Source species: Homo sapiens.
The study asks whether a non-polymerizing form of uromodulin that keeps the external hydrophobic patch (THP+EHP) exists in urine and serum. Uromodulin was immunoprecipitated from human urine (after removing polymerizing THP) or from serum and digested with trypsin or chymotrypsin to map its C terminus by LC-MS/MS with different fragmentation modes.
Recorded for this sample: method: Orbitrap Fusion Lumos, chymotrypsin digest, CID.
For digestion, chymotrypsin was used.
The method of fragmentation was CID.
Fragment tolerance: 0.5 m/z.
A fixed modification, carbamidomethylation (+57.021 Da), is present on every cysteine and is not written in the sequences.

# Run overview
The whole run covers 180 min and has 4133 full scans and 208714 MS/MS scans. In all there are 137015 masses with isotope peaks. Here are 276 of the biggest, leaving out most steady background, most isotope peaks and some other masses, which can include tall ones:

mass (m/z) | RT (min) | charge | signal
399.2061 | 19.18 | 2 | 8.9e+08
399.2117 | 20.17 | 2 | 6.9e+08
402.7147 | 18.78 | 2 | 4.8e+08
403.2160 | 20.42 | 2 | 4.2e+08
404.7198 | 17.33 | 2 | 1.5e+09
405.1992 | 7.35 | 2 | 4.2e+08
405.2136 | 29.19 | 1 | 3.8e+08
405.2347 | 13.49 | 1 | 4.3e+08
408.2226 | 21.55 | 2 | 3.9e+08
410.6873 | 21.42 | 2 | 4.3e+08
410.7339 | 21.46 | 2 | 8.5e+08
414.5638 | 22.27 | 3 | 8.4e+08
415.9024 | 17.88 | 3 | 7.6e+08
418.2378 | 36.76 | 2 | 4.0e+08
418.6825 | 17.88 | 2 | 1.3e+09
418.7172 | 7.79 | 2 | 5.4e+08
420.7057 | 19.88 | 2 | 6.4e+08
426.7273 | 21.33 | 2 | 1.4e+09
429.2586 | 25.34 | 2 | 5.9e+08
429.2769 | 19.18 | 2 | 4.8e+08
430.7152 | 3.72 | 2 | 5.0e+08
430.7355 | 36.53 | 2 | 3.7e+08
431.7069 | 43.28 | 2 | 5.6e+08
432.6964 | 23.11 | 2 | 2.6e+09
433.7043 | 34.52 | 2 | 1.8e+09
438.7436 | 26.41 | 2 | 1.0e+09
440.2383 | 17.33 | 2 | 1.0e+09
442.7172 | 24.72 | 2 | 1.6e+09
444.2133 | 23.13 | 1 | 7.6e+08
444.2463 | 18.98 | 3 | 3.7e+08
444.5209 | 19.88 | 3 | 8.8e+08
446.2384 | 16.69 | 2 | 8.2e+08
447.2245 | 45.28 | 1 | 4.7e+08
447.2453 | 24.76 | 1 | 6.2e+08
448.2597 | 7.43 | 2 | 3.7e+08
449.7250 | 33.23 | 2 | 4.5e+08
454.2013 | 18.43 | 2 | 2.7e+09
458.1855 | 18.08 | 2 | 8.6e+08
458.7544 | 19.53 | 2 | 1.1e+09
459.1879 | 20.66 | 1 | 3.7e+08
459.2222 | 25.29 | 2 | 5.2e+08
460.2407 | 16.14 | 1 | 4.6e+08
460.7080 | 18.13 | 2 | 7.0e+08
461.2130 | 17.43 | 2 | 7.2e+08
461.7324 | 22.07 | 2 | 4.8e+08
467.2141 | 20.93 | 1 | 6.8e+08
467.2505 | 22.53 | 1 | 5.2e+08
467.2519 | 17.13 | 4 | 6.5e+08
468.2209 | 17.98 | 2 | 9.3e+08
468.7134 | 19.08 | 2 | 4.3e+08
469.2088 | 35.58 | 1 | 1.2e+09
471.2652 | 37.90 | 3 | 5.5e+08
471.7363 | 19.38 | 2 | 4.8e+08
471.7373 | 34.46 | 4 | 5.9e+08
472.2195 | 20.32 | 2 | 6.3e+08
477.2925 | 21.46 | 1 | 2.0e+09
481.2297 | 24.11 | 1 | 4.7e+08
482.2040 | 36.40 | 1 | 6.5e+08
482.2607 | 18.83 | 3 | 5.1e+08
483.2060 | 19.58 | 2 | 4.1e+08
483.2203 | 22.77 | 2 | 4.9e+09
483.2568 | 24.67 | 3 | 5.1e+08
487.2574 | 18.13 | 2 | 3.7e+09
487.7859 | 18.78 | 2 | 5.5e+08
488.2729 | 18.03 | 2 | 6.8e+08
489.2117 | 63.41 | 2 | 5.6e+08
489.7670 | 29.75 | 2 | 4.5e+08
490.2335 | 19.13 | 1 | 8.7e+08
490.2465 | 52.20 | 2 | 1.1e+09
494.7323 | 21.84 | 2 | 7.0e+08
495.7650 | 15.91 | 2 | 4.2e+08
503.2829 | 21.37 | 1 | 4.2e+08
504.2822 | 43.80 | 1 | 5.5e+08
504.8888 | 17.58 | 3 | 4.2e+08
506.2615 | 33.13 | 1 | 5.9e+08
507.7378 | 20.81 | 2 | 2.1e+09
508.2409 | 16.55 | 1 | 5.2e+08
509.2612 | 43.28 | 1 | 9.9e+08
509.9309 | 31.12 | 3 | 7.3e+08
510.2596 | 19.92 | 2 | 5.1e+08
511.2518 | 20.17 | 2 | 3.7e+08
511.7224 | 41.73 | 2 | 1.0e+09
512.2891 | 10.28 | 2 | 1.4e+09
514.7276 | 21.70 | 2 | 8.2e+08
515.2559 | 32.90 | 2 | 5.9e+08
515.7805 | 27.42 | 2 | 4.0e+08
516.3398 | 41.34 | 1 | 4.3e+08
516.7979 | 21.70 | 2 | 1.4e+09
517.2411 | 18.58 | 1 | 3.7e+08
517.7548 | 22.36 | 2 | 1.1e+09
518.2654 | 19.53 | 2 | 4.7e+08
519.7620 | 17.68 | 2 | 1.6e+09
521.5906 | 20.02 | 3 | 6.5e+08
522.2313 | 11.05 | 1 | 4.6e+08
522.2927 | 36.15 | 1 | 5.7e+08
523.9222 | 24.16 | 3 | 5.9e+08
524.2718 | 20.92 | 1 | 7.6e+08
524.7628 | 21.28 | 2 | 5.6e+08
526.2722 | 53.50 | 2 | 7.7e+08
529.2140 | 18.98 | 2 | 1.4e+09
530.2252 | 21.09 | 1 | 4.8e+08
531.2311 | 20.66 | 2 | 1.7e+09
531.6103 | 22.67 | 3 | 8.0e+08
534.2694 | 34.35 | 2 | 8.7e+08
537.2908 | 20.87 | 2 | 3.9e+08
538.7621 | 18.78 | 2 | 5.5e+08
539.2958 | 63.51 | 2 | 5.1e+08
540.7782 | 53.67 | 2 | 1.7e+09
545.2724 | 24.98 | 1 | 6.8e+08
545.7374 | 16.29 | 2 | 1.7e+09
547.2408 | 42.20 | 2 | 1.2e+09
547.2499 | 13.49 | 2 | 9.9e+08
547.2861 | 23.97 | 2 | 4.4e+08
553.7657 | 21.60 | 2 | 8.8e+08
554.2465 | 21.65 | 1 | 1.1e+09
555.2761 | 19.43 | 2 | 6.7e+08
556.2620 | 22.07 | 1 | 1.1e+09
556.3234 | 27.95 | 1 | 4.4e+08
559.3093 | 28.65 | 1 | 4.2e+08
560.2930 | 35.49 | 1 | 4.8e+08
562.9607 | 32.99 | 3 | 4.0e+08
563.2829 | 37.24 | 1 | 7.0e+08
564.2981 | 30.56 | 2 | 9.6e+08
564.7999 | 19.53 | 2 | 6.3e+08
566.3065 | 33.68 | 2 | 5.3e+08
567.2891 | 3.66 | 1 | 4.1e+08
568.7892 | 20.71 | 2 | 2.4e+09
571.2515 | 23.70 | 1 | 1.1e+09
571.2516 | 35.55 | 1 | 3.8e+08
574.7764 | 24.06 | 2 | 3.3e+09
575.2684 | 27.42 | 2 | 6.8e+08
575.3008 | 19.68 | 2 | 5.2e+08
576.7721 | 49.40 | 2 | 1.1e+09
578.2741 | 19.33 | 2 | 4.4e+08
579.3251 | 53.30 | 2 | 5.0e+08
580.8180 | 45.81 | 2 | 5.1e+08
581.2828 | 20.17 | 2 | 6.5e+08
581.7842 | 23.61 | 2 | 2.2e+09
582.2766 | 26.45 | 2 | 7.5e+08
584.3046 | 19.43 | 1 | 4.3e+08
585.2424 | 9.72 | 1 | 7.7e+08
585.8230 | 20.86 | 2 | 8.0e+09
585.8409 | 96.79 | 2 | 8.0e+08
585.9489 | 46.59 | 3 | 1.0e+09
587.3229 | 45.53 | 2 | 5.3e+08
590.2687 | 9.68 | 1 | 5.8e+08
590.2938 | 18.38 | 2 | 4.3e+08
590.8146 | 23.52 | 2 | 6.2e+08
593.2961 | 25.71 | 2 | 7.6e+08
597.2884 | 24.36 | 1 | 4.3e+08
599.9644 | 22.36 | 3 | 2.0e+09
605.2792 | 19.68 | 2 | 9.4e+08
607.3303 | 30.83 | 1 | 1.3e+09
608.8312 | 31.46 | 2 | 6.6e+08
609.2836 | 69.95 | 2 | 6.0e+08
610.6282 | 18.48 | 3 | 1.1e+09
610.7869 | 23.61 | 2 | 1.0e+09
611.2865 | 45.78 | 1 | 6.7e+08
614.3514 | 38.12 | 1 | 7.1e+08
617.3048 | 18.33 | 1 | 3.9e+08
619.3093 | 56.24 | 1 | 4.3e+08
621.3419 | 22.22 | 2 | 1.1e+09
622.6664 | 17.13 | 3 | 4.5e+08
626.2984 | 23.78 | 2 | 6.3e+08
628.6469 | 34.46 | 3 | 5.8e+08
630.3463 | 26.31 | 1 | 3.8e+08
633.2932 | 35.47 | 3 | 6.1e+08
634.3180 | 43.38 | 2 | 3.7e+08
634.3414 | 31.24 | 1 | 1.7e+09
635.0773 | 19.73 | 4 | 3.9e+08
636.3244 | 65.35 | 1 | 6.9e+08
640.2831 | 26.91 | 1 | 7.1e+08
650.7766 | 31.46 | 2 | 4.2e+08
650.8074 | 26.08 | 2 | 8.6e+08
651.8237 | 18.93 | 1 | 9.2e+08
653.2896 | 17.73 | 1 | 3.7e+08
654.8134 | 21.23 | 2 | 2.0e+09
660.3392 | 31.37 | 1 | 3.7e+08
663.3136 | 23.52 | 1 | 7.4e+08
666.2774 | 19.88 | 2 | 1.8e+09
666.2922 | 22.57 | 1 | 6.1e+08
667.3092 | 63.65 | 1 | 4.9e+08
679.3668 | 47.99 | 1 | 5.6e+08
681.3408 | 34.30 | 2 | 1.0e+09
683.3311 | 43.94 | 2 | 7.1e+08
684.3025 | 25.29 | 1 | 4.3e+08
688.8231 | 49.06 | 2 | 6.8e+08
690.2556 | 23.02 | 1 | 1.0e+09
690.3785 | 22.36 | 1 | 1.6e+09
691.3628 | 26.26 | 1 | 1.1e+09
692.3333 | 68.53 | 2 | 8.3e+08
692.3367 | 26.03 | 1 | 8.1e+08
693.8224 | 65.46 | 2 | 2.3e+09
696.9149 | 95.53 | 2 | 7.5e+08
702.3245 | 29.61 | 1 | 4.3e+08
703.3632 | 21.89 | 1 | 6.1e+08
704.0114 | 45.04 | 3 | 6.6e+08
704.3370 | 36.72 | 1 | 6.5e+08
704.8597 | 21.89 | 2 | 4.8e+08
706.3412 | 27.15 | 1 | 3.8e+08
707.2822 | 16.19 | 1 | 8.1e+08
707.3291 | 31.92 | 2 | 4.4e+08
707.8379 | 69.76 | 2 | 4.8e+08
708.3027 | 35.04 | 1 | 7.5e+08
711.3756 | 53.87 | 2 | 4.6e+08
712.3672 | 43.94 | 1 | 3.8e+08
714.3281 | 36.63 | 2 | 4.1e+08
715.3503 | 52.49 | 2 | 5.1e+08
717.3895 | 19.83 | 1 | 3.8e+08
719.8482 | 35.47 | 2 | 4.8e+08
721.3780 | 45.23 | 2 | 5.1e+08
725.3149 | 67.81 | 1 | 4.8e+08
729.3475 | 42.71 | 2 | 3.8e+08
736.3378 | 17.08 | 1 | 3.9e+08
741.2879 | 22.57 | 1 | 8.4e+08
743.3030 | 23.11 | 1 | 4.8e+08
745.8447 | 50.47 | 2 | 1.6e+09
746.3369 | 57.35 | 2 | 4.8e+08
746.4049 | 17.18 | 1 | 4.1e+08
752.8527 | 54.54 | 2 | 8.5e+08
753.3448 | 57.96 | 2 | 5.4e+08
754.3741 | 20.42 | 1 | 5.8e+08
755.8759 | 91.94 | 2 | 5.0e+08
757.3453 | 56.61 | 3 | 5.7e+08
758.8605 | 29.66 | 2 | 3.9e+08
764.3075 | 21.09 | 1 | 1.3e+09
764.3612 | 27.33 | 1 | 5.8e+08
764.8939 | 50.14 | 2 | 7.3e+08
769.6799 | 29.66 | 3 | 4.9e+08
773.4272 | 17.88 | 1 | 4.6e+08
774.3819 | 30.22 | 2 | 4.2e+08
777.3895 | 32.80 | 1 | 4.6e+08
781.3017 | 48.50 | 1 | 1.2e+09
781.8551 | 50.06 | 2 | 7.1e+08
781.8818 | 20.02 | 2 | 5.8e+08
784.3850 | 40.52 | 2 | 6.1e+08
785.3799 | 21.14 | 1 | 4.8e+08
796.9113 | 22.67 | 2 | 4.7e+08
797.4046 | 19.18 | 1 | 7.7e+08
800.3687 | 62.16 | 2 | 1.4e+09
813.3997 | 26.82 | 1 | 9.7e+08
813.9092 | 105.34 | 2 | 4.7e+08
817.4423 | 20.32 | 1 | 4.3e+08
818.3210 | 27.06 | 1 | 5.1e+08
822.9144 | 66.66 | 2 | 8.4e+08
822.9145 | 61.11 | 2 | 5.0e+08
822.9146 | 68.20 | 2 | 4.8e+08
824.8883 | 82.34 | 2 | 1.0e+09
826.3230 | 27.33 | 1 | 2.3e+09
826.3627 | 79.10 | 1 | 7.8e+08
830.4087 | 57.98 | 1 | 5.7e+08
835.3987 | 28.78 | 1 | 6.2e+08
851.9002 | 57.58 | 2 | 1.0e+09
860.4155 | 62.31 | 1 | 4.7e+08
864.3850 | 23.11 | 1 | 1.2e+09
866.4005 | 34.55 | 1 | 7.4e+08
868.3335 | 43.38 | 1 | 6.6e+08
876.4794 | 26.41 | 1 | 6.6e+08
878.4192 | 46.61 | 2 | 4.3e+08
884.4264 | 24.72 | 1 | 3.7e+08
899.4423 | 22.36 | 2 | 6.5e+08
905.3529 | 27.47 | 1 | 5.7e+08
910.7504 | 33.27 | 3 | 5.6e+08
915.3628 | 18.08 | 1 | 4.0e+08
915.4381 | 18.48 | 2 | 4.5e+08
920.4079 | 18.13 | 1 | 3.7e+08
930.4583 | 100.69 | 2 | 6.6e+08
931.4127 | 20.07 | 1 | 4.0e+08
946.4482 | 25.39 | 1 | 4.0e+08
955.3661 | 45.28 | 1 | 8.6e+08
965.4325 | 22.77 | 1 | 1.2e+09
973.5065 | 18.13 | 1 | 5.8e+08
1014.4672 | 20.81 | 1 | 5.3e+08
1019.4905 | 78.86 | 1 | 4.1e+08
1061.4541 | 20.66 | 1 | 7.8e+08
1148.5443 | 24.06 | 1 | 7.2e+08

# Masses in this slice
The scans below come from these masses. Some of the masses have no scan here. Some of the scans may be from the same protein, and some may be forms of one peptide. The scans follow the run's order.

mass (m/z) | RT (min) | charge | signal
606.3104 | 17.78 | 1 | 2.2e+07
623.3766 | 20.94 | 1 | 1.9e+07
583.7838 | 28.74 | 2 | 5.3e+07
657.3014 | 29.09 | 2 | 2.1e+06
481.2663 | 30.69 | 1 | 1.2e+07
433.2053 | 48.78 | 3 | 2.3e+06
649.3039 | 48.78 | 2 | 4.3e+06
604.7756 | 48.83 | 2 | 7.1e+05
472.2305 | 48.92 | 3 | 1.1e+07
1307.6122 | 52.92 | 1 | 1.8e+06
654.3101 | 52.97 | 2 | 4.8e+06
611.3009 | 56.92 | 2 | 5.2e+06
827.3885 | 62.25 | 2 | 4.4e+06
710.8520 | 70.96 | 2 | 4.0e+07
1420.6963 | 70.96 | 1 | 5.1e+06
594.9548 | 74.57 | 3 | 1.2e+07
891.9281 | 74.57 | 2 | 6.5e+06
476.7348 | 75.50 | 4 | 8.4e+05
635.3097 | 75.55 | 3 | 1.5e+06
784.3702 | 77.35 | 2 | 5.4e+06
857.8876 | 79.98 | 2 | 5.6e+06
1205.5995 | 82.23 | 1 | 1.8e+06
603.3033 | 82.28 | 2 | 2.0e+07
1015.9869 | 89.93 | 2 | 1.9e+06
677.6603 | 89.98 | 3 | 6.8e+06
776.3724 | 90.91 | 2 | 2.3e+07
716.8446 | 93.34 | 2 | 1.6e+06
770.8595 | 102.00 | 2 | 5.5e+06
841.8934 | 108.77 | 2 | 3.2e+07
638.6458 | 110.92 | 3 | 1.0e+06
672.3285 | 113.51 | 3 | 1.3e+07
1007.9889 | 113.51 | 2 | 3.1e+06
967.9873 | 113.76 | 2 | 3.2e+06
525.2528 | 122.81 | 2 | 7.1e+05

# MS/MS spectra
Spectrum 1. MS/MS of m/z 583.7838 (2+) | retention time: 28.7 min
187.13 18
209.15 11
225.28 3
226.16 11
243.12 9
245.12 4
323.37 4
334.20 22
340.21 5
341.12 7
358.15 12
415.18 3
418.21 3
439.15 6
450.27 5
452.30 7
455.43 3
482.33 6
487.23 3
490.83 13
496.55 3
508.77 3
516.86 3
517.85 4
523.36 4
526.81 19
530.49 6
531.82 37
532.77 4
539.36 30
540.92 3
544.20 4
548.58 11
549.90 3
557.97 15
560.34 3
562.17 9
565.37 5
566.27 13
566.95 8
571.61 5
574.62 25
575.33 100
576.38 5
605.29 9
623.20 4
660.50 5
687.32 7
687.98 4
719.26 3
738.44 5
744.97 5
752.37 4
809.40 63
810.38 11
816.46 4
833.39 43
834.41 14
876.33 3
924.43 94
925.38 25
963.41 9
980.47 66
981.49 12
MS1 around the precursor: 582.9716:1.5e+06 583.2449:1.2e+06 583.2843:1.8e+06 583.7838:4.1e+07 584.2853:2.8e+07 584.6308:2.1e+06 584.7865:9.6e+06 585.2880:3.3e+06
Explained peaks: 187.13 is y2, 225.28 is b2-H2O, 226.16 is b2-NH3, 243.12 is b2, 334.20 is y3, 340.21 is b3-H2O, 341.12 is b3-NH3, 358.15 is b3, 415.18 is b4, 490.83 is b8++, 526.81 is y9++, 539.36 is b9++, 544.20 is b5-H2O, 562.17 is b5, 574.62 is precursor-H2O++, 605.29 is y5, 752.37 is y6, 809.40 is y7, 810.38 is y7 isotope, 816.46 is b7-NH3, 833.39 is b7, 834.41 is b7 isotope, 924.43 is y8, 925.38 is y8 isotope, 963.41 is b8-NH3, 980.47 is b8, 981.49 is b8 isotope
Shortlist:
1) NKDGFRDFPA	0.99
Protein: Lysosomal alpha-glucosidase (GAA, P10253)

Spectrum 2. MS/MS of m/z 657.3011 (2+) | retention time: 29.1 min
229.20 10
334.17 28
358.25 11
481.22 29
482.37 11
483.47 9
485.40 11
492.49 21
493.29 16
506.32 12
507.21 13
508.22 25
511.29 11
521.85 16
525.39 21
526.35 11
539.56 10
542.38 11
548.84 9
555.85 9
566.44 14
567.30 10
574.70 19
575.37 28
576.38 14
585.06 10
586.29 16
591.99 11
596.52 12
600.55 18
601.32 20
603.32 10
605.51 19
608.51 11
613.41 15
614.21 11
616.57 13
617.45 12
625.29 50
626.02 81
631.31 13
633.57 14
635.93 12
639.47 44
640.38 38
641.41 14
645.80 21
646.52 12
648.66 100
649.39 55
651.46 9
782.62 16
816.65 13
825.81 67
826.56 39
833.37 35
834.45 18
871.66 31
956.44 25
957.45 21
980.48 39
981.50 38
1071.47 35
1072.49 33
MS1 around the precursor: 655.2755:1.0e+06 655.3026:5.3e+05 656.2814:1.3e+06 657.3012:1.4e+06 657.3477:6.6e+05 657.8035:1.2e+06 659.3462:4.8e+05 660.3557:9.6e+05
Compared with scan 1, the neutral mass is about 147.03 Da heavier. Recurring here: that scan's b3, b7 and b8. Moved by the same mass: scan 1's y2 to 334.17 (y3 here), y3 to 481.22 (y4 here), y7 to 956.44 (y8 here), y8 to 1071.47 (y9 here).
Explained peaks: 334.17 is y3, 358.25 is b3, 481.22 is y4, 482.37 is y4 isotope, 648.66 is precursor-H2O++, 833.37 is b7, 834.45 is b7 isotope, 956.44 is y8, 980.48 is b8, 1071.47 is y9
Shortlist:
1) NKDGFRDFPAM[Oxidation]	0.99
Protein: Lysosomal alpha-glucosidase (GAA, P10253)

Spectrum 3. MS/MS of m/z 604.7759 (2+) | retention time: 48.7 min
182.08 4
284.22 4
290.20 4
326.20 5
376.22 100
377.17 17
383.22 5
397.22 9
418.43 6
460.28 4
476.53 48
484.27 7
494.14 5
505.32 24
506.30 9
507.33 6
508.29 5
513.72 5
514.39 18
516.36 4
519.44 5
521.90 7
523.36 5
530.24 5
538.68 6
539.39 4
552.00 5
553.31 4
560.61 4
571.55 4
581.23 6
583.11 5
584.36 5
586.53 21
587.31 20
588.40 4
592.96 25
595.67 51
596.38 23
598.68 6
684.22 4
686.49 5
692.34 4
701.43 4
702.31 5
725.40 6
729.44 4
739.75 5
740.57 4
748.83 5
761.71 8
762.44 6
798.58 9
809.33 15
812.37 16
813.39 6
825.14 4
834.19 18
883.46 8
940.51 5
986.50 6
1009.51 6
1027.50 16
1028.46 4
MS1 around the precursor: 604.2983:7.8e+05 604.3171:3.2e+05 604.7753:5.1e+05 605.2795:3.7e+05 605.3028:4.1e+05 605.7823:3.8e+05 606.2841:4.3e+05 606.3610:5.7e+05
Explained peaks: 182.08 is y1, 284.22 is b3, 326.20 is y3, 397.22 is y4 or b4, 484.27 is b5, 494.14 is y5, 553.31 is b6-H2O, 595.67 is precursor-H2O++, 725.40 is y8, 812.37 is y9 or b9, 883.46 is b10, 940.51 is b11, 1009.51 is b12-H2O, 1027.50 is b12, 1028.46 is b12 isotope
Shortlist:
1) DPAISSSGPAGSY	0.99
Protein: Lysosomal alpha-glucosidase (GAA, P10253)

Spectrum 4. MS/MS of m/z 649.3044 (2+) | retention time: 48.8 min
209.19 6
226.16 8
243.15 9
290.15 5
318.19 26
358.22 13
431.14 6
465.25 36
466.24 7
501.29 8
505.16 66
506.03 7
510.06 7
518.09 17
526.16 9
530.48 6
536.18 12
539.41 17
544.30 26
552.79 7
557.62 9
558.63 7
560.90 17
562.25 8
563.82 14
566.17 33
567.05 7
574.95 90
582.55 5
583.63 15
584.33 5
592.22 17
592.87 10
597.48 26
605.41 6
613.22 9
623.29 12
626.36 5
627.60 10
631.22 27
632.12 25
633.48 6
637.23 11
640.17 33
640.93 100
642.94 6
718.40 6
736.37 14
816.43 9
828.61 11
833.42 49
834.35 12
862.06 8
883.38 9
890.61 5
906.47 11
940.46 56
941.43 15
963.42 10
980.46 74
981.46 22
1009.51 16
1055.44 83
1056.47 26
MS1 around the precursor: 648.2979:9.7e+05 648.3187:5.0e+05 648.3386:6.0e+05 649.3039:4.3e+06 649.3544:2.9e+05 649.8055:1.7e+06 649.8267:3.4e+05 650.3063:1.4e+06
Against scan 2, this peptide measures about 15.99 Da lighter. The peaks in common include that scan's b3, b7 and b8. Shifted by that mass: that scan's y3 to 318.19, y4 to 465.25, y8 to 940.46, y9 to 1055.44.
Explained peaks: 226.16 is b2-NH3, 243.15 is b2, 318.19 is y3, 358.22 is b3, 465.25 is y4, 466.24 is y4 isotope, 539.41 is b9++, 544.30 is b5-H2O, 574.95 is b10++, 592.22 is y10++, 640.17 is precursor-H2O++, 736.37 is y6, 816.43 is b7-NH3, 833.42 is b7, 834.35 is b7 isotope, 883.38 is y7, 940.46 is y8, 941.43 is y8 isotope, 963.42 is b8-NH3, 980.46 is b8, 981.46 is b8 isotope, 1055.44 is y9, 1056.47 is y9 isotope
Shortlist:
1) NKDGFRDFPAM	0.99
Protein: Lysosomal alpha-glucosidase (GAA, P10253)

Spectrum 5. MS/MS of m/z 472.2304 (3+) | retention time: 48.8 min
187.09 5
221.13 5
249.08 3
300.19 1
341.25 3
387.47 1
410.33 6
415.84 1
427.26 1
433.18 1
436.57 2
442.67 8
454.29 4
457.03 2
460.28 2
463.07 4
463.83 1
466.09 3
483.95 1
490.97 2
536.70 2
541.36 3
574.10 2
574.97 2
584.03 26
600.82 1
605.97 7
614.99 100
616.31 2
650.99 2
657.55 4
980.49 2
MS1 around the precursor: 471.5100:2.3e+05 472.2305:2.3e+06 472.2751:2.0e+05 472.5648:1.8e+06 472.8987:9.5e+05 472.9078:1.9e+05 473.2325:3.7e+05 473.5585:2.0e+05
Explained peaks: 187.09 is y2, 221.13 is a2, 249.08 is b2, 410.33 is b10+++, 442.67 is b11+++, 541.36 is b9++, 584.03 is y10++, 614.99 is b10++, 657.55 is y11++
Shortlist:
1) TFNKDGFRDFPA	0.99
Protein: Lysosomal alpha-glucosidase (GAA, P10253)

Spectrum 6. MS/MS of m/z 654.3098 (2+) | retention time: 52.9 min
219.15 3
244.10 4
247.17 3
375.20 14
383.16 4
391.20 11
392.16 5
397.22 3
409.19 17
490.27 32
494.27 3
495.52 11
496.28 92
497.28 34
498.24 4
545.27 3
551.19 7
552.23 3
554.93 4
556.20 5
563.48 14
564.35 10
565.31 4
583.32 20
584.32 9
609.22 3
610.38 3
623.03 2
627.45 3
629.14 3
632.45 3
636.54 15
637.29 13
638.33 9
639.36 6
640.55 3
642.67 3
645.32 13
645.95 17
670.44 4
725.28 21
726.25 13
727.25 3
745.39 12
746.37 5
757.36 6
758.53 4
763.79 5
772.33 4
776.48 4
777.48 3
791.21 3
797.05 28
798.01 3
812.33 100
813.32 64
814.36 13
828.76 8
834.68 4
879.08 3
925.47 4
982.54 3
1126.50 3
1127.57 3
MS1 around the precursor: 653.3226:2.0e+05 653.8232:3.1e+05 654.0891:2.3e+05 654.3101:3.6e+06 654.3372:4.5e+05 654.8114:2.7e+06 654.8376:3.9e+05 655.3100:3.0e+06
Relative to scan 3, the neutral mass is about 99.07 Da heavier. Recurring here: scan 3's y5 and y8. Shifted by that mass: that scan's b3 to 383.16 (b4 here), b5 to 583.32 (b6 here), b10 to 982.54 (b11 here), b12 to 1126.50 (b13 here).
Explained peaks: 383.16 is b4, 397.22 is y4, 494.27 is y5, 496.28 is b5, 497.28 is b5 isotope, 551.19 is y6, 552.23 is y6 isotope, 583.32 is b6, 584.32 is b6 isotope, 645.32 is precursor-H2O++, 670.44 is b7, 725.28 is y8, 726.25 is y8 isotope, 757.36 is b8, 812.33 is y9, 813.32 is y9 isotope, 925.47 is y10, 982.54 is b11, 1126.50 is b13, 1127.57 is b13 isotope
Shortlist:
1) VDPAISSSGPAGSY	0.99
Protein: Lysosomal alpha-glucosidase (GAA, P10253)

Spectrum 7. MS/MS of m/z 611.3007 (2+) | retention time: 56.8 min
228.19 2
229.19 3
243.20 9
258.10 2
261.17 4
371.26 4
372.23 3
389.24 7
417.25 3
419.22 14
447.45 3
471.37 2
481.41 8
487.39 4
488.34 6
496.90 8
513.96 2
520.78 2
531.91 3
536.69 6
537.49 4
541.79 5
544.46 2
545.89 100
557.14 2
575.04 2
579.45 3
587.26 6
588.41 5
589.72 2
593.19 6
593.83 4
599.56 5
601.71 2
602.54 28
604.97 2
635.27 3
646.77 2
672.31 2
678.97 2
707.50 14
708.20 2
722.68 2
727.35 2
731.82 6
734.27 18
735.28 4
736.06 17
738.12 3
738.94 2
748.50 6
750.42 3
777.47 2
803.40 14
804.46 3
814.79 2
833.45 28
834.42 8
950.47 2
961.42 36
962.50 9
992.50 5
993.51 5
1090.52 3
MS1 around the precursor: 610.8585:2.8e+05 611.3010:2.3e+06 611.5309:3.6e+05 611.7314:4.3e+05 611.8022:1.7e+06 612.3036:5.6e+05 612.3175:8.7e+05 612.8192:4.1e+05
Explained peaks: 243.20 is y2-H2O, 261.17 is y2, 371.26 is y3-H2O, 389.24 is y3, 419.22 is b3, 481.41 is b8++, 545.89 is b9++, 587.26 is b5, 602.54 is precursor-H2O++, 635.27 is y5, 734.27 is b6, 735.28 is b6 isotope, 803.40 is y7, 804.46 is y7 isotope, 833.45 is b7, 834.42 is b7 isotope, 961.42 is b8, 962.50 is b8 isotope, 1090.52 is b9
Shortlist:
1) RDFPAM[Oxidation]VQEL	0.99
Protein: Lysosomal alpha-glucosidase (GAA, P10253)

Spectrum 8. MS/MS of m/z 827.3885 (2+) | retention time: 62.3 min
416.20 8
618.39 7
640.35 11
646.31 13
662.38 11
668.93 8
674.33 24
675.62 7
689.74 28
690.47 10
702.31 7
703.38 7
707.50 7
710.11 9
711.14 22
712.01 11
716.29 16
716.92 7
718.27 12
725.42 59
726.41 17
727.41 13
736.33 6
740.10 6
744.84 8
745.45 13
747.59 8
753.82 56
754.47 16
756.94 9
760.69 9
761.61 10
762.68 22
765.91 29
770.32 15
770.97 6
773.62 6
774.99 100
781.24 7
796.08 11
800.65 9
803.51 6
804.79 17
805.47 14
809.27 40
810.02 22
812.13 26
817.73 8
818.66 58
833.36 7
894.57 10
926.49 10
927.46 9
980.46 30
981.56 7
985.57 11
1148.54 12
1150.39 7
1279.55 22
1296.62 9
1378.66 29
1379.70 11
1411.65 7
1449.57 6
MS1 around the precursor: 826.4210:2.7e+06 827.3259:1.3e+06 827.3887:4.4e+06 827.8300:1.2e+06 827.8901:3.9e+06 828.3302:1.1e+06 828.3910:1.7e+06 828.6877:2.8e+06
Against scan 4, this peptide measures about 356.17 Da heavier. Shared peaks include scan 4's b7 and b8. Shifted by that mass, divided by the ion's charge: scan 4's y3 to 674.33 (y6 here), y8 to 1296.62 (y11 here), y9 to 1411.65 (y12 here), y10++ to 770.32 (y13++ here).
Explained peaks: 674.33 is y6, 690.47 is a6, 718.27 is b6, 753.82 is b13++, 770.32 is y13++, 803.51 is y7-H2O, 818.66 is precursor-H2O++, 833.36 is b7, 980.46 is b8, 981.56 is b8 isotope, 1148.54 is b10, 1279.55 is b11, 1296.62 is y11, 1378.66 is b12, 1379.70 is b12 isotope, 1411.65 is y12
Shortlist:
1) NKDGFRDFPAMVQE	0.99
Protein: Lysosomal alpha-glucosidase (GAA, P10253)

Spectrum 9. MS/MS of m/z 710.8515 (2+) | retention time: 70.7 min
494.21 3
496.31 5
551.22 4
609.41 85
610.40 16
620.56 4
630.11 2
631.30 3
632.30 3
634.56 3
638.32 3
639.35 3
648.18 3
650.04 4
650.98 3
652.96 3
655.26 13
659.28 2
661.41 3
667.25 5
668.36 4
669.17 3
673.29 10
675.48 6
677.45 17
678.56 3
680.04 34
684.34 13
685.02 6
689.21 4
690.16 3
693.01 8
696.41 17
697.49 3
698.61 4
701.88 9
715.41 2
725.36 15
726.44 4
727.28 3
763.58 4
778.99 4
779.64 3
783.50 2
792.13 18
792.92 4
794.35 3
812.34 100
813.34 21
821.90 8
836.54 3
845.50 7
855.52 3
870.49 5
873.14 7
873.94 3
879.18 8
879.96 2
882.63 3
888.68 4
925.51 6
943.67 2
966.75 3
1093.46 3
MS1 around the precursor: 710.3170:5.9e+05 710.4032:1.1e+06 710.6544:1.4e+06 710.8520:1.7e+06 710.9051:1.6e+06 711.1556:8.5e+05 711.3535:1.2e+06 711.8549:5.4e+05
Relative to scan 6, the neutral mass is about 113.08 Da heavier. Shared peaks include scan 6's y5, y6, y8, y9 and y10. Shifted by that mass: that scan's b4 to 496.31 (b5 here), b5 to 609.41 (b6 here), b6 to 696.41 (b7 here), b7 to 783.50 (b8 here), b8 to 870.49 (b9 here).
Explained peaks: 494.21 is y5, 496.31 is b5, 551.22 is y6, 609.41 is b6, 610.40 is b6 isotope, 638.32 is y7, 696.41 is b7, 697.49 is b7 isotope, 701.88 is precursor-H2O++, 725.36 is y8, 726.44 is y8 isotope, 783.50 is b8, 794.35 is y9-H2O, 812.34 is y9, 813.34 is y9 isotope, 870.49 is b9, 925.51 is y10, 1093.46 is y12
Shortlist:
1) IVDPAISSSGPAGSY	0.99
Protein: Lysosomal alpha-glucosidase (GAA, P10253)

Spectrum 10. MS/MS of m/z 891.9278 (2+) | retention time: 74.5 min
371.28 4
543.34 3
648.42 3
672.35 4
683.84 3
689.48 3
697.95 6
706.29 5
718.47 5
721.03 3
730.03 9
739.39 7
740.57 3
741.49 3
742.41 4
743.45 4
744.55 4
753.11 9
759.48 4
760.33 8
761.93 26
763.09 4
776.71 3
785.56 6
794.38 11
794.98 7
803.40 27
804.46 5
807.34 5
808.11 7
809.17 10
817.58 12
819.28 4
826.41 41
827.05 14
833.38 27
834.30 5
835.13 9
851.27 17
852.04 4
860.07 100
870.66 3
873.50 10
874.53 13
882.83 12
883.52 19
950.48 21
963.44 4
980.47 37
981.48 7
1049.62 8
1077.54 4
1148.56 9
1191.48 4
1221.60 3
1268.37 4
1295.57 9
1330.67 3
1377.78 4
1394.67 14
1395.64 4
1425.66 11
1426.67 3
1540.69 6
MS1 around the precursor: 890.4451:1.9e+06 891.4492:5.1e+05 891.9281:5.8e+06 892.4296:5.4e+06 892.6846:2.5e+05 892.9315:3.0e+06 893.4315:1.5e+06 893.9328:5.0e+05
Compared with scan 2, the neutral mass is about 469.25 Da heavier. Shared peaks include scan 2's b7 and b8. Moved by the same mass: scan 2's y3 to 803.40 (y7 here), y4 to 950.48 (y8 here), y8 to 1425.66 (y12 here), y9 to 1540.69 (y13 here).
Explained peaks: 371.28 is y3-H2O, 706.29 is y6, 718.47 is b6, 761.93 is b13++ or y13-H2O++, 803.40 is y7, 804.46 is y7 isotope, 826.41 is b14++, 833.38 is b7, 834.30 is b7 isotope, 835.13 is y14++, 882.83 is precursor-H2O++, 950.48 is y8, 963.44 is b8-NH3, 980.47 is b8, 981.48 is b8 isotope, 1049.62 is a9, 1077.54 is b9, 1148.56 is b10, 1221.60 is y10, 1295.57 is b11, 1394.67 is b12, 1395.64 is b12 isotope, 1425.66 is y12, 1426.67 is y12 isotope, 1540.69 is y13
Shortlist:
1) NKDGFRDFPAM[Oxidation]VQEL	0.99
Protein: Lysosomal alpha-glucosidase (GAA, P10253)

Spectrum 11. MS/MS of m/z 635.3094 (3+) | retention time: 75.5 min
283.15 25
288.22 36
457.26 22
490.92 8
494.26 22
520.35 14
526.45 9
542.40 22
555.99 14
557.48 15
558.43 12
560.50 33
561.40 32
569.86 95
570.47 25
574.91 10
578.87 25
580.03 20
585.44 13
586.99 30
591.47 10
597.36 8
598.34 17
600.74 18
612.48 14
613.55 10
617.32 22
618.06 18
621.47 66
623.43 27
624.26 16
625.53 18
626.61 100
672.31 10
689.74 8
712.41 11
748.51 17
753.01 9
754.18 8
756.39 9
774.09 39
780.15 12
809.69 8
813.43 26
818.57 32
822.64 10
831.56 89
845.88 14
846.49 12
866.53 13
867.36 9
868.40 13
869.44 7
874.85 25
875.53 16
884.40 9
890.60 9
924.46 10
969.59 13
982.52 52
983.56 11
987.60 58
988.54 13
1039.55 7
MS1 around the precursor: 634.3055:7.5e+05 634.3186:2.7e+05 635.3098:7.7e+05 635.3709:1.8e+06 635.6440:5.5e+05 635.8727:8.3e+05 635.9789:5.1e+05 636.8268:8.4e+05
Explained peaks: 490.92 is b8++, 526.45 is y4, 574.91 is b10++, 597.36 is y15+++, 625.53 is y5, 672.31 is y11++, 689.74 is b12++, 756.39 is y6, 774.09 is y13++, 818.57 is b14++, 831.56 is y14++, 874.85 is b15++, 924.46 is y8
Shortlist:
1) NKDGFRDFPAMVQELH	0.99
Protein: Lysosomal alpha-glucosidase (GAA, P10253)

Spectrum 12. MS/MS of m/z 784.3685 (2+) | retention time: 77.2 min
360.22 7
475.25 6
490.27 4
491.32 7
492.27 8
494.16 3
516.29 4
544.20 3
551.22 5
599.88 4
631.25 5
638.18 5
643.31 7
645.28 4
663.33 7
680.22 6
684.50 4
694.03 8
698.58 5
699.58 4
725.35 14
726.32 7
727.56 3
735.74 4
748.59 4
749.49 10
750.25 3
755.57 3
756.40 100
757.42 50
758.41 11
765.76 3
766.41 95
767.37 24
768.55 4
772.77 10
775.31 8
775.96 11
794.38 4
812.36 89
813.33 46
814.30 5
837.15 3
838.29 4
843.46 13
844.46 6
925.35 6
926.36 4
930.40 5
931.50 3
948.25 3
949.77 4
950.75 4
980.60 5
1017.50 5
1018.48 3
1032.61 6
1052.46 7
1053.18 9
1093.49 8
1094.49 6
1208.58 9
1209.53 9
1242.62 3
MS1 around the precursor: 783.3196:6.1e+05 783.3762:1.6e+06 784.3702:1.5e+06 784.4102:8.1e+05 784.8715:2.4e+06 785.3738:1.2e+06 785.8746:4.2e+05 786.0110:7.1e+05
Relative to scan 9, the neutral mass is about 147.03 Da heavier. The peaks in common include that scan's y5, y6, y7, y8, y9, y10 and y12. Moved by the same mass: scan 9's b5 to 643.31 (b6 here), b6 to 756.40 (b7 here), b7 to 843.46 (b8 here), b8 to 930.40 (b9 here), b9 to 1017.50 (b10 here).
Explained peaks: 360.22 is b3, 475.25 is b4, 494.16 is y5, 544.20 is a5, 551.22 is y6, 638.18 is y7, 643.31 is b6, 725.35 is y8, 726.32 is y8 isotope, 756.40 is b7, 757.42 is b7 isotope, 794.38 is y9-H2O, 812.36 is y9, 813.33 is y9 isotope, 843.46 is b8, 844.46 is b8 isotope, 925.35 is y10, 926.36 is y10 isotope, 930.40 is b9, 931.50 is b9 isotope, 1017.50 is b10, 1018.48 is b10 isotope, 1093.49 is y12, 1094.49 is y12 isotope, 1208.58 is y13, 1242.62 is b13
Shortlist:
1) M[Oxidation]IVDPAISSSGPAGSY	0.99
Protein: Lysosomal alpha-glucosidase (GAA, P10253)

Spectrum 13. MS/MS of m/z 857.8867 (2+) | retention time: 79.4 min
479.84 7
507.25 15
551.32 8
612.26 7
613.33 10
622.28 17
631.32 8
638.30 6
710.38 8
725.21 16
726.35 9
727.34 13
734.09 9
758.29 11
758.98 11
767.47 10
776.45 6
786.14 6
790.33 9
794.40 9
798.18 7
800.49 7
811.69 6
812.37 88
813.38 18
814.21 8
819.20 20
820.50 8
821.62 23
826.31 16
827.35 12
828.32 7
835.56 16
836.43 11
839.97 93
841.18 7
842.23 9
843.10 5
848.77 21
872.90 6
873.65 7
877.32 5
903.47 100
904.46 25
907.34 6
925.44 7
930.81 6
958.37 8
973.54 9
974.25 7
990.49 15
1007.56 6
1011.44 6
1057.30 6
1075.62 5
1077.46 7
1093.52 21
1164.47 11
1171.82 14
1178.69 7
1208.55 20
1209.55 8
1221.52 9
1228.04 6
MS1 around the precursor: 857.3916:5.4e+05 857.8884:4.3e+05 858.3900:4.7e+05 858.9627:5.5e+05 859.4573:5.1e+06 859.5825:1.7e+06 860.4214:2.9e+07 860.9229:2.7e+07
Relative to scan 12, this peptide measures about 147.04 Da heavier. Recurring here: that scan's y6, y7, y8, y9, y10, y12 and y13. Shifted by that mass: that scan's b3 to 507.25 (b4 here), b4 to 622.28 (b5 here), b6 to 790.33 (b7 here), b7 to 903.47 (b8 here), b8 to 990.49 (b9 here).
Explained peaks: 507.25 is b4, 551.32 is y6, 622.28 is b5, 638.30 is y7, 725.21 is y8, 726.35 is y8 isotope, 790.33 is b7, 812.37 is y9, 813.38 is y9 isotope, 848.77 is precursor-H2O++, 903.47 is b8, 904.46 is b8 isotope, 907.34 is y10-H2O, 925.44 is y10, 990.49 is b9, 1075.62 is y12-H2O, 1077.46 is b10, 1093.52 is y12, 1164.47 is b11, 1208.55 is y13, 1209.55 is y13 isotope, 1221.52 is b12
Shortlist:
1) M[Oxidation]M[Oxidation]IVDPAISSSGPAGSY	0.99
Protein: Lysosomal alpha-glucosidase (GAA, P10253)

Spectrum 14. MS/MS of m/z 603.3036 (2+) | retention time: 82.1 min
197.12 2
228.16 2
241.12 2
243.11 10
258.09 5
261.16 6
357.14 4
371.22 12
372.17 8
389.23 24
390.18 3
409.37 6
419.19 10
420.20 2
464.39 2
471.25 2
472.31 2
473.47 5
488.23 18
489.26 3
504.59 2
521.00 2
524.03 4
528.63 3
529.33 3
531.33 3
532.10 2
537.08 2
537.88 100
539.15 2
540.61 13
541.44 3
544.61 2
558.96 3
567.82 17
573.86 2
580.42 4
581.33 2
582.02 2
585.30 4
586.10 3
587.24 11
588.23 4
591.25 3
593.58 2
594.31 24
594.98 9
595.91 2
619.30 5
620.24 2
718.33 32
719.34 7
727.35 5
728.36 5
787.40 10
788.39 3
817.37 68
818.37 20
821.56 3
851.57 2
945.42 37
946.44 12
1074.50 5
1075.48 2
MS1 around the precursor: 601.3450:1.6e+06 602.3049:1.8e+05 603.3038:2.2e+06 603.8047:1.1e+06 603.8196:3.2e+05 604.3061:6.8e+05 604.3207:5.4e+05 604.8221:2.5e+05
Relative to scan 7, this peptide measures about 15.99 Da lighter. Recurring here: scan 7's b3, b5, y2 and y3. Shifted by that mass, divided by the ion's charge: that scan's b6 to 718.33, b7 to 817.37, b8 to 945.42, b9 to 1074.50, b9++ to 537.88.
Explained peaks: 243.11 is y2-H2O, 261.16 is y2, 371.22 is y3-H2O, 389.23 is y3, 390.18 is y3 isotope, 419.19 is b3, 420.20 is b3 isotope, 488.23 is y4, 489.26 is y4 isotope, 537.88 is b9++, 587.24 is b5, 588.23 is b5 isotope, 594.31 is precursor-H2O++, 619.30 is y5, 620.24 is y5 isotope, 718.33 is b6, 719.34 is b6 isotope, 787.40 is y7, 788.39 is y7 isotope, 817.37 is b7, 818.37 is b7 isotope, 945.42 is b8, 946.44 is b8 isotope, 1074.50 is b9, 1075.48 is b9 isotope
Shortlist:
1) RDFPAMVQEL	0.99
Protein: Lysosomal alpha-glucosidase (GAA, P10253)

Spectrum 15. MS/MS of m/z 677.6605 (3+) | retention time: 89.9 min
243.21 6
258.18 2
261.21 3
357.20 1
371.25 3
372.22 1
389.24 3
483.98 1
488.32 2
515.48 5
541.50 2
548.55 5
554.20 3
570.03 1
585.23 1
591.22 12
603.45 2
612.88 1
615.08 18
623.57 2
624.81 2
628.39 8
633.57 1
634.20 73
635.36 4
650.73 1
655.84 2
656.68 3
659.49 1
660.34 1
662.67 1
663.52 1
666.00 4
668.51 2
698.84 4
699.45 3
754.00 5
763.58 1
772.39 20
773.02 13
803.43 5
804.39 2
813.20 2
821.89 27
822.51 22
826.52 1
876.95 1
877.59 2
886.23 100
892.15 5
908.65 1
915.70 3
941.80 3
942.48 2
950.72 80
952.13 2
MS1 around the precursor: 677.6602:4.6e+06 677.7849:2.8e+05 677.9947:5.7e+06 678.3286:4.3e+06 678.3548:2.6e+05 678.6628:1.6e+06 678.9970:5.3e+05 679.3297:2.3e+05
Compared with scan 7, the neutral mass is about 809.37 Da heavier. Recurring here: that scan's y2, y3 and y7. Shifted by that mass, divided by the ion's charge: that scan's b8++ to 886.23 (b15++ here), b9++ to 950.72 (b16++ here).
Explained peaks: 243.21 is y2-H2O, 261.21 is y2, 371.25 is y3-H2O, 389.24 is y3, 591.22 is b15+++, 615.08 is b10++, 634.20 is b16+++, 698.84 is b12++, 772.39 is b13++, 803.43 is y7, 804.39 is y7 isotope, 821.89 is b14++, 886.23 is b15++, 892.15 is y15++, 950.72 is b16++
Shortlist:
1) TFNKDGFRDFPAM[Oxidation]VQEL	0.99
Protein: Lysosomal alpha-glucosidase (GAA, P10253)

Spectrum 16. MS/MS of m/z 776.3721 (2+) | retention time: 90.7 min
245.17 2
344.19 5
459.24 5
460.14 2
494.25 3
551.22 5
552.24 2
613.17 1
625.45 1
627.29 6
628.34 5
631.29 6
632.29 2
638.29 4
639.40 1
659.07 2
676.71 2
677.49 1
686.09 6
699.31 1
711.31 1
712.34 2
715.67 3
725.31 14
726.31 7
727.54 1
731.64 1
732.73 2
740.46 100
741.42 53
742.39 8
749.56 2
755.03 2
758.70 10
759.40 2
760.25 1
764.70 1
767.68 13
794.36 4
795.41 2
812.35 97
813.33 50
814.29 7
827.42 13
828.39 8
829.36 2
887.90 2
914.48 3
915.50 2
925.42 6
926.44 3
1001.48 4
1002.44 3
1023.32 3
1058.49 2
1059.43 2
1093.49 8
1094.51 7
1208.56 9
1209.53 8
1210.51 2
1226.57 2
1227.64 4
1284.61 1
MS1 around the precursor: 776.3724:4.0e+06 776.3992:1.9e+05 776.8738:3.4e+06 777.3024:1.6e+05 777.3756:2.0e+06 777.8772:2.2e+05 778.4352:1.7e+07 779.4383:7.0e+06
Relative to scan 12, this peptide measures about 15.99 Da lighter. Recurring here: that scan's y5, y6, y7, y8, y9, y10, y12 and y13. Moved by the same mass: scan 12's b3 to 344.19, b4 to 459.24, b6 to 627.29, b7 to 740.46, b8 to 827.42.
Explained peaks: 245.17 is b2, 344.19 is b3, 459.24 is b4, 460.14 is b4 isotope, 494.25 is y5, 551.22 is y6, 552.24 is y6 isotope, 627.29 is b6, 638.29 is y7, 639.40 is y7 isotope, 712.34 is a7, 725.31 is y8, 726.31 is y8 isotope, 740.46 is b7, 741.42 is b7 isotope, 767.68 is precursor-H2O++, 794.36 is y9-H2O, 795.41 is y9-H2O isotope, 812.35 is y9, 813.33 is y9 isotope, 827.42 is b8, 828.39 is b8 isotope, 914.48 is b9, 915.50 is b9 isotope, 925.42 is y10, 926.44 is y10 isotope, 1001.48 is b10, 1002.44 is b10 isotope, 1058.49 is b11, 1093.49 is y12, 1208.56 is y13, 1209.53 is y13 isotope, 1226.57 is b13
Shortlist:
1) MIVDPAISSSGPAGSY	0.99
Protein: Lysosomal alpha-glucosidase (GAA, P10253)

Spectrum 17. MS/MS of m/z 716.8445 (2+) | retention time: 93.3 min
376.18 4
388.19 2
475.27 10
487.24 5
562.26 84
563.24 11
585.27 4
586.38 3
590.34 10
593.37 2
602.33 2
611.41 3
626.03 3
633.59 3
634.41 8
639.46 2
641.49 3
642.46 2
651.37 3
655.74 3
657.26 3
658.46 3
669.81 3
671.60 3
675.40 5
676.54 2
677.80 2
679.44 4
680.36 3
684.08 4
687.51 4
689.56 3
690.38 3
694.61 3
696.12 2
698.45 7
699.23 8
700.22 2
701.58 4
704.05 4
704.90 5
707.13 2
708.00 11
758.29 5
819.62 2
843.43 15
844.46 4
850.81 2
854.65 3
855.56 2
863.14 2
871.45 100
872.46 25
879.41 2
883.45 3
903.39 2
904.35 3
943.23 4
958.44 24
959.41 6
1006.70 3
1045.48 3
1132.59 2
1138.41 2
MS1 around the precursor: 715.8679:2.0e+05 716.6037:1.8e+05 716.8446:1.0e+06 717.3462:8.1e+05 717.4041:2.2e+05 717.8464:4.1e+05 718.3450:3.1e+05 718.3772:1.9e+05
Explained peaks: 376.18 is b3, 388.19 is y5, 475.27 is y6 or b4, 562.26 is y7, 563.24 is y7 isotope, 590.34 is b5, 675.40 is y8, 676.54 is y8 isotope, 708.00 is precursor-H2O++, 758.29 is b7, 843.43 is y10, 844.46 is y10 isotope, 871.45 is b8, 872.46 is b8 isotope, 958.44 is y11 or b9, 1045.48 is b10, 1132.59 is b11
Shortlist:
1) MMIVDPAISSSGPAG	0.99
Protein: Lysosomal alpha-glucosidase (GAA, P10253)

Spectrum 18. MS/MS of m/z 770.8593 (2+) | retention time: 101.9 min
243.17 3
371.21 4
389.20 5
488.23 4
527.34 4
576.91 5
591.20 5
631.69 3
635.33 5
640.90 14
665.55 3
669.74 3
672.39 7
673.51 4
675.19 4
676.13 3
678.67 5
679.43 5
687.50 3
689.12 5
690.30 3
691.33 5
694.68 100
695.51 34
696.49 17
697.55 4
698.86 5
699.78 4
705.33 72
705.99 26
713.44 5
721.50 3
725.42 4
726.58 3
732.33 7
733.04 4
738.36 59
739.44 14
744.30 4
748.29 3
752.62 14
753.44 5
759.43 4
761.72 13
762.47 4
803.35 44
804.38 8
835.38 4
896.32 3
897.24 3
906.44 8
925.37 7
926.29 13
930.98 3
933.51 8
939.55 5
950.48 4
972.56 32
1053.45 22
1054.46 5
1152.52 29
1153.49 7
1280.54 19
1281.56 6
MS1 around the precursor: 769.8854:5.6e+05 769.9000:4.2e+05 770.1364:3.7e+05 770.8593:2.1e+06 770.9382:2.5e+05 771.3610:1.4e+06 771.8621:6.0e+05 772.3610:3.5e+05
Compared with scan 10, the neutral mass is about 242.14 Da lighter. Shared peaks include that scan's y7 and y8. Moved by the same mass: that scan's b7 to 591.20 (b5 here), b8 to 738.36 (b6 here), b9 to 835.38 (b7 here), b10 to 906.44 (b8 here), b11 to 1053.45 (b9 here).
Explained peaks: 243.17 is y2-H2O, 371.21 is y3-H2O, 389.20 is y3, 488.23 is y4, 591.20 is b5, 635.33 is y5, 640.90 is b11++, 705.33 is b12++, 713.44 is y12++, 738.36 is b6, 739.44 is b6 isotope, 761.72 is precursor-H2O++, 803.35 is y7, 804.38 is y7 isotope, 835.38 is b7, 906.44 is b8, 933.51 is y8-NH3, 950.48 is y8, 1053.45 is b9, 1054.46 is b9 isotope, 1152.52 is b10, 1153.49 is b10 isotope, 1280.54 is b11, 1281.56 is b11 isotope
Shortlist:
1) DGFRDFPAM[Oxidation]VQEL	0.99
Protein: Lysosomal alpha-glucosidase (GAA, P10253)

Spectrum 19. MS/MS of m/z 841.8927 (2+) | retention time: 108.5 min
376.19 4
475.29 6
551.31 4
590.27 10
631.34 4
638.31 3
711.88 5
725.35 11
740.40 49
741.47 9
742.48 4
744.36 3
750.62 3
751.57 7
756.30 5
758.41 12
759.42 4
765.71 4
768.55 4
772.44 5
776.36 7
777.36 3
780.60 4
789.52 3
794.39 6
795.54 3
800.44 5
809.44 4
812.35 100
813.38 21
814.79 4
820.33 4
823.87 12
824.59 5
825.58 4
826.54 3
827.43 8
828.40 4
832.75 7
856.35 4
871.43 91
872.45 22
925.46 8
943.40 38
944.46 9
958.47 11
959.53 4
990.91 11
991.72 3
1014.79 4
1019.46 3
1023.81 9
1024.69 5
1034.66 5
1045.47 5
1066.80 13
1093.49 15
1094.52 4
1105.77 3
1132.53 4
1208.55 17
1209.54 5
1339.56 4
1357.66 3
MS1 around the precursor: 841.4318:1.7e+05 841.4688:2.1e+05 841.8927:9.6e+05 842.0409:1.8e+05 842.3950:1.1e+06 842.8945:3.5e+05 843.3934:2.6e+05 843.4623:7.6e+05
Compared with scan 13, the neutral mass is about 31.99 Da lighter. Shared peaks include that scan's y6, y7, y8, y9, y10, y12 and y13. Moved by the same mass: that scan's b4 to 475.29, b5 to 590.27, b7 to 758.41, b8 to 871.43, b9 to 958.47.
Explained peaks: 376.19 is b3, 475.29 is b4, 551.31 is y6, 590.27 is b5, 638.31 is y7, 725.35 is y8, 740.40 is b7-H2O, 741.47 is b7-H2O isotope, 758.41 is b7, 759.42 is b7 isotope, 794.39 is y9-H2O, 795.54 is y9-H2O isotope, 812.35 is y9, 813.38 is y9 isotope, 871.43 is b8, 872.45 is b8 isotope, 925.46 is y10, 958.47 is b9, 959.53 is b9 isotope, 1045.47 is b10, 1093.49 is y12, 1094.52 is y12 isotope, 1132.53 is b11, 1208.55 is y13, 1209.54 is y13 isotope, 1339.56 is b14-H2O, 1357.66 is b14
Shortlist:
1) MMIVDPAISSSGPAGSY	0.99
Protein: Lysosomal alpha-glucosidase (GAA, P10253)

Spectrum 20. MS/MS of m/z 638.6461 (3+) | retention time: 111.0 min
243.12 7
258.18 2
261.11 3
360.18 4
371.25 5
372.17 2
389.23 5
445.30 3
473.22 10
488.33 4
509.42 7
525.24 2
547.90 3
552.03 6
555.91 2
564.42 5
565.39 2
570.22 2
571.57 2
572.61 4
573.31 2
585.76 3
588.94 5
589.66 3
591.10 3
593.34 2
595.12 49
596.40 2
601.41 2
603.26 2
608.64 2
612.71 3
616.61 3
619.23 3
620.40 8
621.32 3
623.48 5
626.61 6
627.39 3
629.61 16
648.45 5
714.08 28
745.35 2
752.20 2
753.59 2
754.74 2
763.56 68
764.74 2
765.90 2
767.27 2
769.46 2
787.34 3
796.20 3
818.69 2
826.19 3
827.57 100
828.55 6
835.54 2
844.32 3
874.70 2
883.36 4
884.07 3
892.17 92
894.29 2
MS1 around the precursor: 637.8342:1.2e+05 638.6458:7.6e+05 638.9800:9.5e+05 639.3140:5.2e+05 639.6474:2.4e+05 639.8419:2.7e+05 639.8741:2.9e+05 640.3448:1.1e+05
Relative to scan 14, this peptide measures about 708.32 Da heavier. Shared peaks include that scan's y2, y3, y5 and y7. Shifted by that mass, divided by the ion's charge: scan 14's b9++ to 892.17 (b15++ here).
Explained peaks: 243.12 is y2-H2O, 261.11 is y2, 389.23 is y3, 595.12 is b15+++, 619.23 is y5, 714.08 is b12++, 763.56 is b13++, 787.34 is y7, 827.57 is b14++, 892.17 is b15++
Shortlist:
1) FNKDGFRDFPAMVQEL	0.99
Protein: Lysosomal alpha-glucosidase (GAA, P10253)

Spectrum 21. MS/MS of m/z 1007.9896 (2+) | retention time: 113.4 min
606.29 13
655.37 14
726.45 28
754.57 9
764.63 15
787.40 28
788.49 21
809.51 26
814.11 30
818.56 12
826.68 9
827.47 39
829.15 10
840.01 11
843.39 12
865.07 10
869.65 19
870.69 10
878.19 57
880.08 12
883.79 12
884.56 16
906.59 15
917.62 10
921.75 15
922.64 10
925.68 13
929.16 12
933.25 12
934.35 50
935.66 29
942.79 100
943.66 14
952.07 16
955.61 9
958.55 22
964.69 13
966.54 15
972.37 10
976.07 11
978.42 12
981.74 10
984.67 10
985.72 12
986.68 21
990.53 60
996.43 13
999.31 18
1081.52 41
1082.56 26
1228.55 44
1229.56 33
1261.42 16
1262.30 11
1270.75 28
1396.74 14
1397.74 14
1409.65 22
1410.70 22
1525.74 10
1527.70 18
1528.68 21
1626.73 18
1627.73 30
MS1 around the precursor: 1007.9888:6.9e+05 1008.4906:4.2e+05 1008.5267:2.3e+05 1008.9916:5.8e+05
Against scan 15, this peptide measures about 16.00 Da lighter. Moved by the same mass, divided by the ion's charge: that scan's b14++ to 814.11, b15++ to 878.19, y7 to 787.40.
Explained peaks: 606.29 is b5, 787.40 is y7, 814.11 is b14++, 878.19 is b15++, 934.35 is y8, 966.54 is b8, 1081.52 is b9, 1082.56 is b9 isotope, 1228.55 is b10, 1229.56 is b10 isotope, 1396.74 is b12, 1397.74 is b12 isotope, 1409.65 is y12, 1410.70 is y12 isotope, 1527.70 is b13, 1626.73 is b14
Shortlist:
1) TFNKDGFRDFPAMVQEL	0.99
Protein: Lysosomal alpha-glucosidase (GAA, P10253)

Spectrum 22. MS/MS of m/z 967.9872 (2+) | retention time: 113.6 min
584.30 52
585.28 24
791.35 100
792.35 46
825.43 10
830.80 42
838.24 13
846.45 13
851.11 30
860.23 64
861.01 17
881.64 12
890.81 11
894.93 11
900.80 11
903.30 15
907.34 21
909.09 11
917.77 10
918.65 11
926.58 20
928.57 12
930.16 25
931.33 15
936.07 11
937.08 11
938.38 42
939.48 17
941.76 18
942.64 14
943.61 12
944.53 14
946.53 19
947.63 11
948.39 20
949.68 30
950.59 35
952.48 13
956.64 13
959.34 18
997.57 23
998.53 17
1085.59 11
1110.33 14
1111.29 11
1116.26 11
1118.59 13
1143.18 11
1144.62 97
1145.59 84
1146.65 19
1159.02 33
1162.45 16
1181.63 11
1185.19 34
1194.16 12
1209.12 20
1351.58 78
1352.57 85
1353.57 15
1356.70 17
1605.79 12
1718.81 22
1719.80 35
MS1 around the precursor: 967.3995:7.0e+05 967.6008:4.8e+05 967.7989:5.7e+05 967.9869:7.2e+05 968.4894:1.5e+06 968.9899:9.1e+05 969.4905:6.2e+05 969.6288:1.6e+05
Explained peaks: 584.30 is b5, 585.28 is b5 isotope, 791.35 is y7, 792.35 is y7 isotope, 825.43 is b8, 926.58 is b9, 938.38 is y8, 939.48 is y8 isotope, 997.57 is b10, 998.53 is b10 isotope, 1144.62 is b11, 1145.59 is b11 isotope, 1351.58 is y13, 1356.70 is b13, 1718.81 is b16
Shortlist:
1) IGKVWPGSTAFPDFTNPT	0.90
Protein: Lysosomal alpha-glucosidase (GAA, P10253)

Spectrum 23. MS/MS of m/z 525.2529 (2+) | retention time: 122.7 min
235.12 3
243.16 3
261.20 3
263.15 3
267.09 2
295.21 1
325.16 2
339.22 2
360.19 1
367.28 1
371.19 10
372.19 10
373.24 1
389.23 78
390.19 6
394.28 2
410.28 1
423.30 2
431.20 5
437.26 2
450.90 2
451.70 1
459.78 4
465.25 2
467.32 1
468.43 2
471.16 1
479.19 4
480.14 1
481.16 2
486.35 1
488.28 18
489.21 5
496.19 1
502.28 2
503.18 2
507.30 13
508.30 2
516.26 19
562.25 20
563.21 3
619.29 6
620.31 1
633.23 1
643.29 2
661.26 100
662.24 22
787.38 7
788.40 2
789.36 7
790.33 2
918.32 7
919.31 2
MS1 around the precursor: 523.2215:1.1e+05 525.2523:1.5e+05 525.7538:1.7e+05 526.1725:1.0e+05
Relative to scan 14, the neutral mass is about 156.10 Da lighter. Shared peaks include that scan's y2, y3, y4, y5 and y7. Moved by the same mass: that scan's b3 to 263.15 (b2 here), b5 to 431.20 (b4 here), b6 to 562.25 (b5 here), b7 to 661.26 (b6 here), b8 to 789.36 (b7 here).
Explained peaks: 235.12 is a2, 243.16 is y2-H2O, 261.20 is y2, 263.15 is b2, 371.19 is y3-H2O, 389.23 is y3, 390.19 is y3 isotope, 431.20 is b4, 488.28 is y4, 489.21 is y4 isotope, 516.26 is precursor-H2O++, 562.25 is b5, 563.21 is b5 isotope, 619.29 is y5, 620.31 is y5 isotope, 661.26 is b6, 662.24 is b6 isotope, 787.38 is y7, 788.40 is y7 isotope, 789.36 is b7, 790.33 is b7 isotope, 918.32 is b8, 919.31 is b8 isotope
Shortlist:
1) DFPAMVQEL	0.99
Protein: Lysosomal alpha-glucosidase (GAA, P10253)

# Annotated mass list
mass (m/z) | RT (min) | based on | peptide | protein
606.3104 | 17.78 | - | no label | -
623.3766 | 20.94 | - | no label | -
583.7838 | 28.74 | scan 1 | NKDGFRDFPA | GAA
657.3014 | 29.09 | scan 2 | NKDGFRDFPAM[Oxidation] | GAA
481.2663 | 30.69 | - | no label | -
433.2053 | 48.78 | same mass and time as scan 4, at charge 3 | NKDGFRDFPAM | GAA
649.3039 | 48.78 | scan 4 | NKDGFRDFPAM | GAA
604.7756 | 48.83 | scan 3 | DPAISSSGPAGSY | GAA
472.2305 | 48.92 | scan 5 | TFNKDGFRDFPA | GAA
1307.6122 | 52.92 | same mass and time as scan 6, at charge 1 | VDPAISSSGPAGSY | GAA
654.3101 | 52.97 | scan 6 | VDPAISSSGPAGSY | GAA
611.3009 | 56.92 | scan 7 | RDFPAM[Oxidation]VQEL | GAA
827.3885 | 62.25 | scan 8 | NKDGFRDFPAMVQE | GAA
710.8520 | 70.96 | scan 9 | IVDPAISSSGPAGSY | GAA
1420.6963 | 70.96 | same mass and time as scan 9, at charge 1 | IVDPAISSSGPAGSY | GAA
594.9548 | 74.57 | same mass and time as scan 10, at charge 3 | NKDGFRDFPAM[Oxidation]VQEL | GAA
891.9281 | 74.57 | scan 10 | NKDGFRDFPAM[Oxidation]VQEL | GAA
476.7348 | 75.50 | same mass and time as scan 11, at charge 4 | NKDGFRDFPAMVQELH | GAA
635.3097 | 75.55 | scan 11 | NKDGFRDFPAMVQELH | GAA
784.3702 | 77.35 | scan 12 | M[Oxidation]IVDPAISSSGPAGSY | GAA
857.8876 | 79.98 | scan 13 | M[Oxidation]M[Oxidation]IVDPAISSSGPAGSY | GAA
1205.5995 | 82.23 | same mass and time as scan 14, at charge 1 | RDFPAMVQEL | GAA
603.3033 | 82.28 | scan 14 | RDFPAMVQEL | GAA
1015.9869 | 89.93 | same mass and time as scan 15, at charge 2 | TFNKDGFRDFPAM[Oxidation]VQEL | GAA
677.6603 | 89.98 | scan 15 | TFNKDGFRDFPAM[Oxidation]VQEL | GAA
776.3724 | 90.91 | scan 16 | MIVDPAISSSGPAGSY | GAA
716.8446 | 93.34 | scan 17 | MMIVDPAISSSGPAG | GAA
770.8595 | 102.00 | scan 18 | DGFRDFPAM[Oxidation]VQEL | GAA
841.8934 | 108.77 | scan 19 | MMIVDPAISSSGPAGSY | GAA
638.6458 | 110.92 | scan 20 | FNKDGFRDFPAMVQEL | GAA
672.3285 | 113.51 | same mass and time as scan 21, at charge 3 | TFNKDGFRDFPAMVQEL | GAA
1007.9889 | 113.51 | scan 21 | TFNKDGFRDFPAMVQEL | GAA
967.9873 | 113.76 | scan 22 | IGKVWPGSTAFPDFTNPT | GAA
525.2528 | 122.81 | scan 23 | DFPAMVQEL | GAA

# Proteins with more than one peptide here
- Scans 1, 2, 3, 4, 5, 6, 7, 8, 9, 10, 11, 12, 13, 14, 15, 16, 17, 18, 19, 20, 21, 22 and 23: 18 peptides of Lysosomal alpha-glucosidase (GAA, P10253). These scans cover residues 415-432, 439-455 and 477-494 of its 952 residues.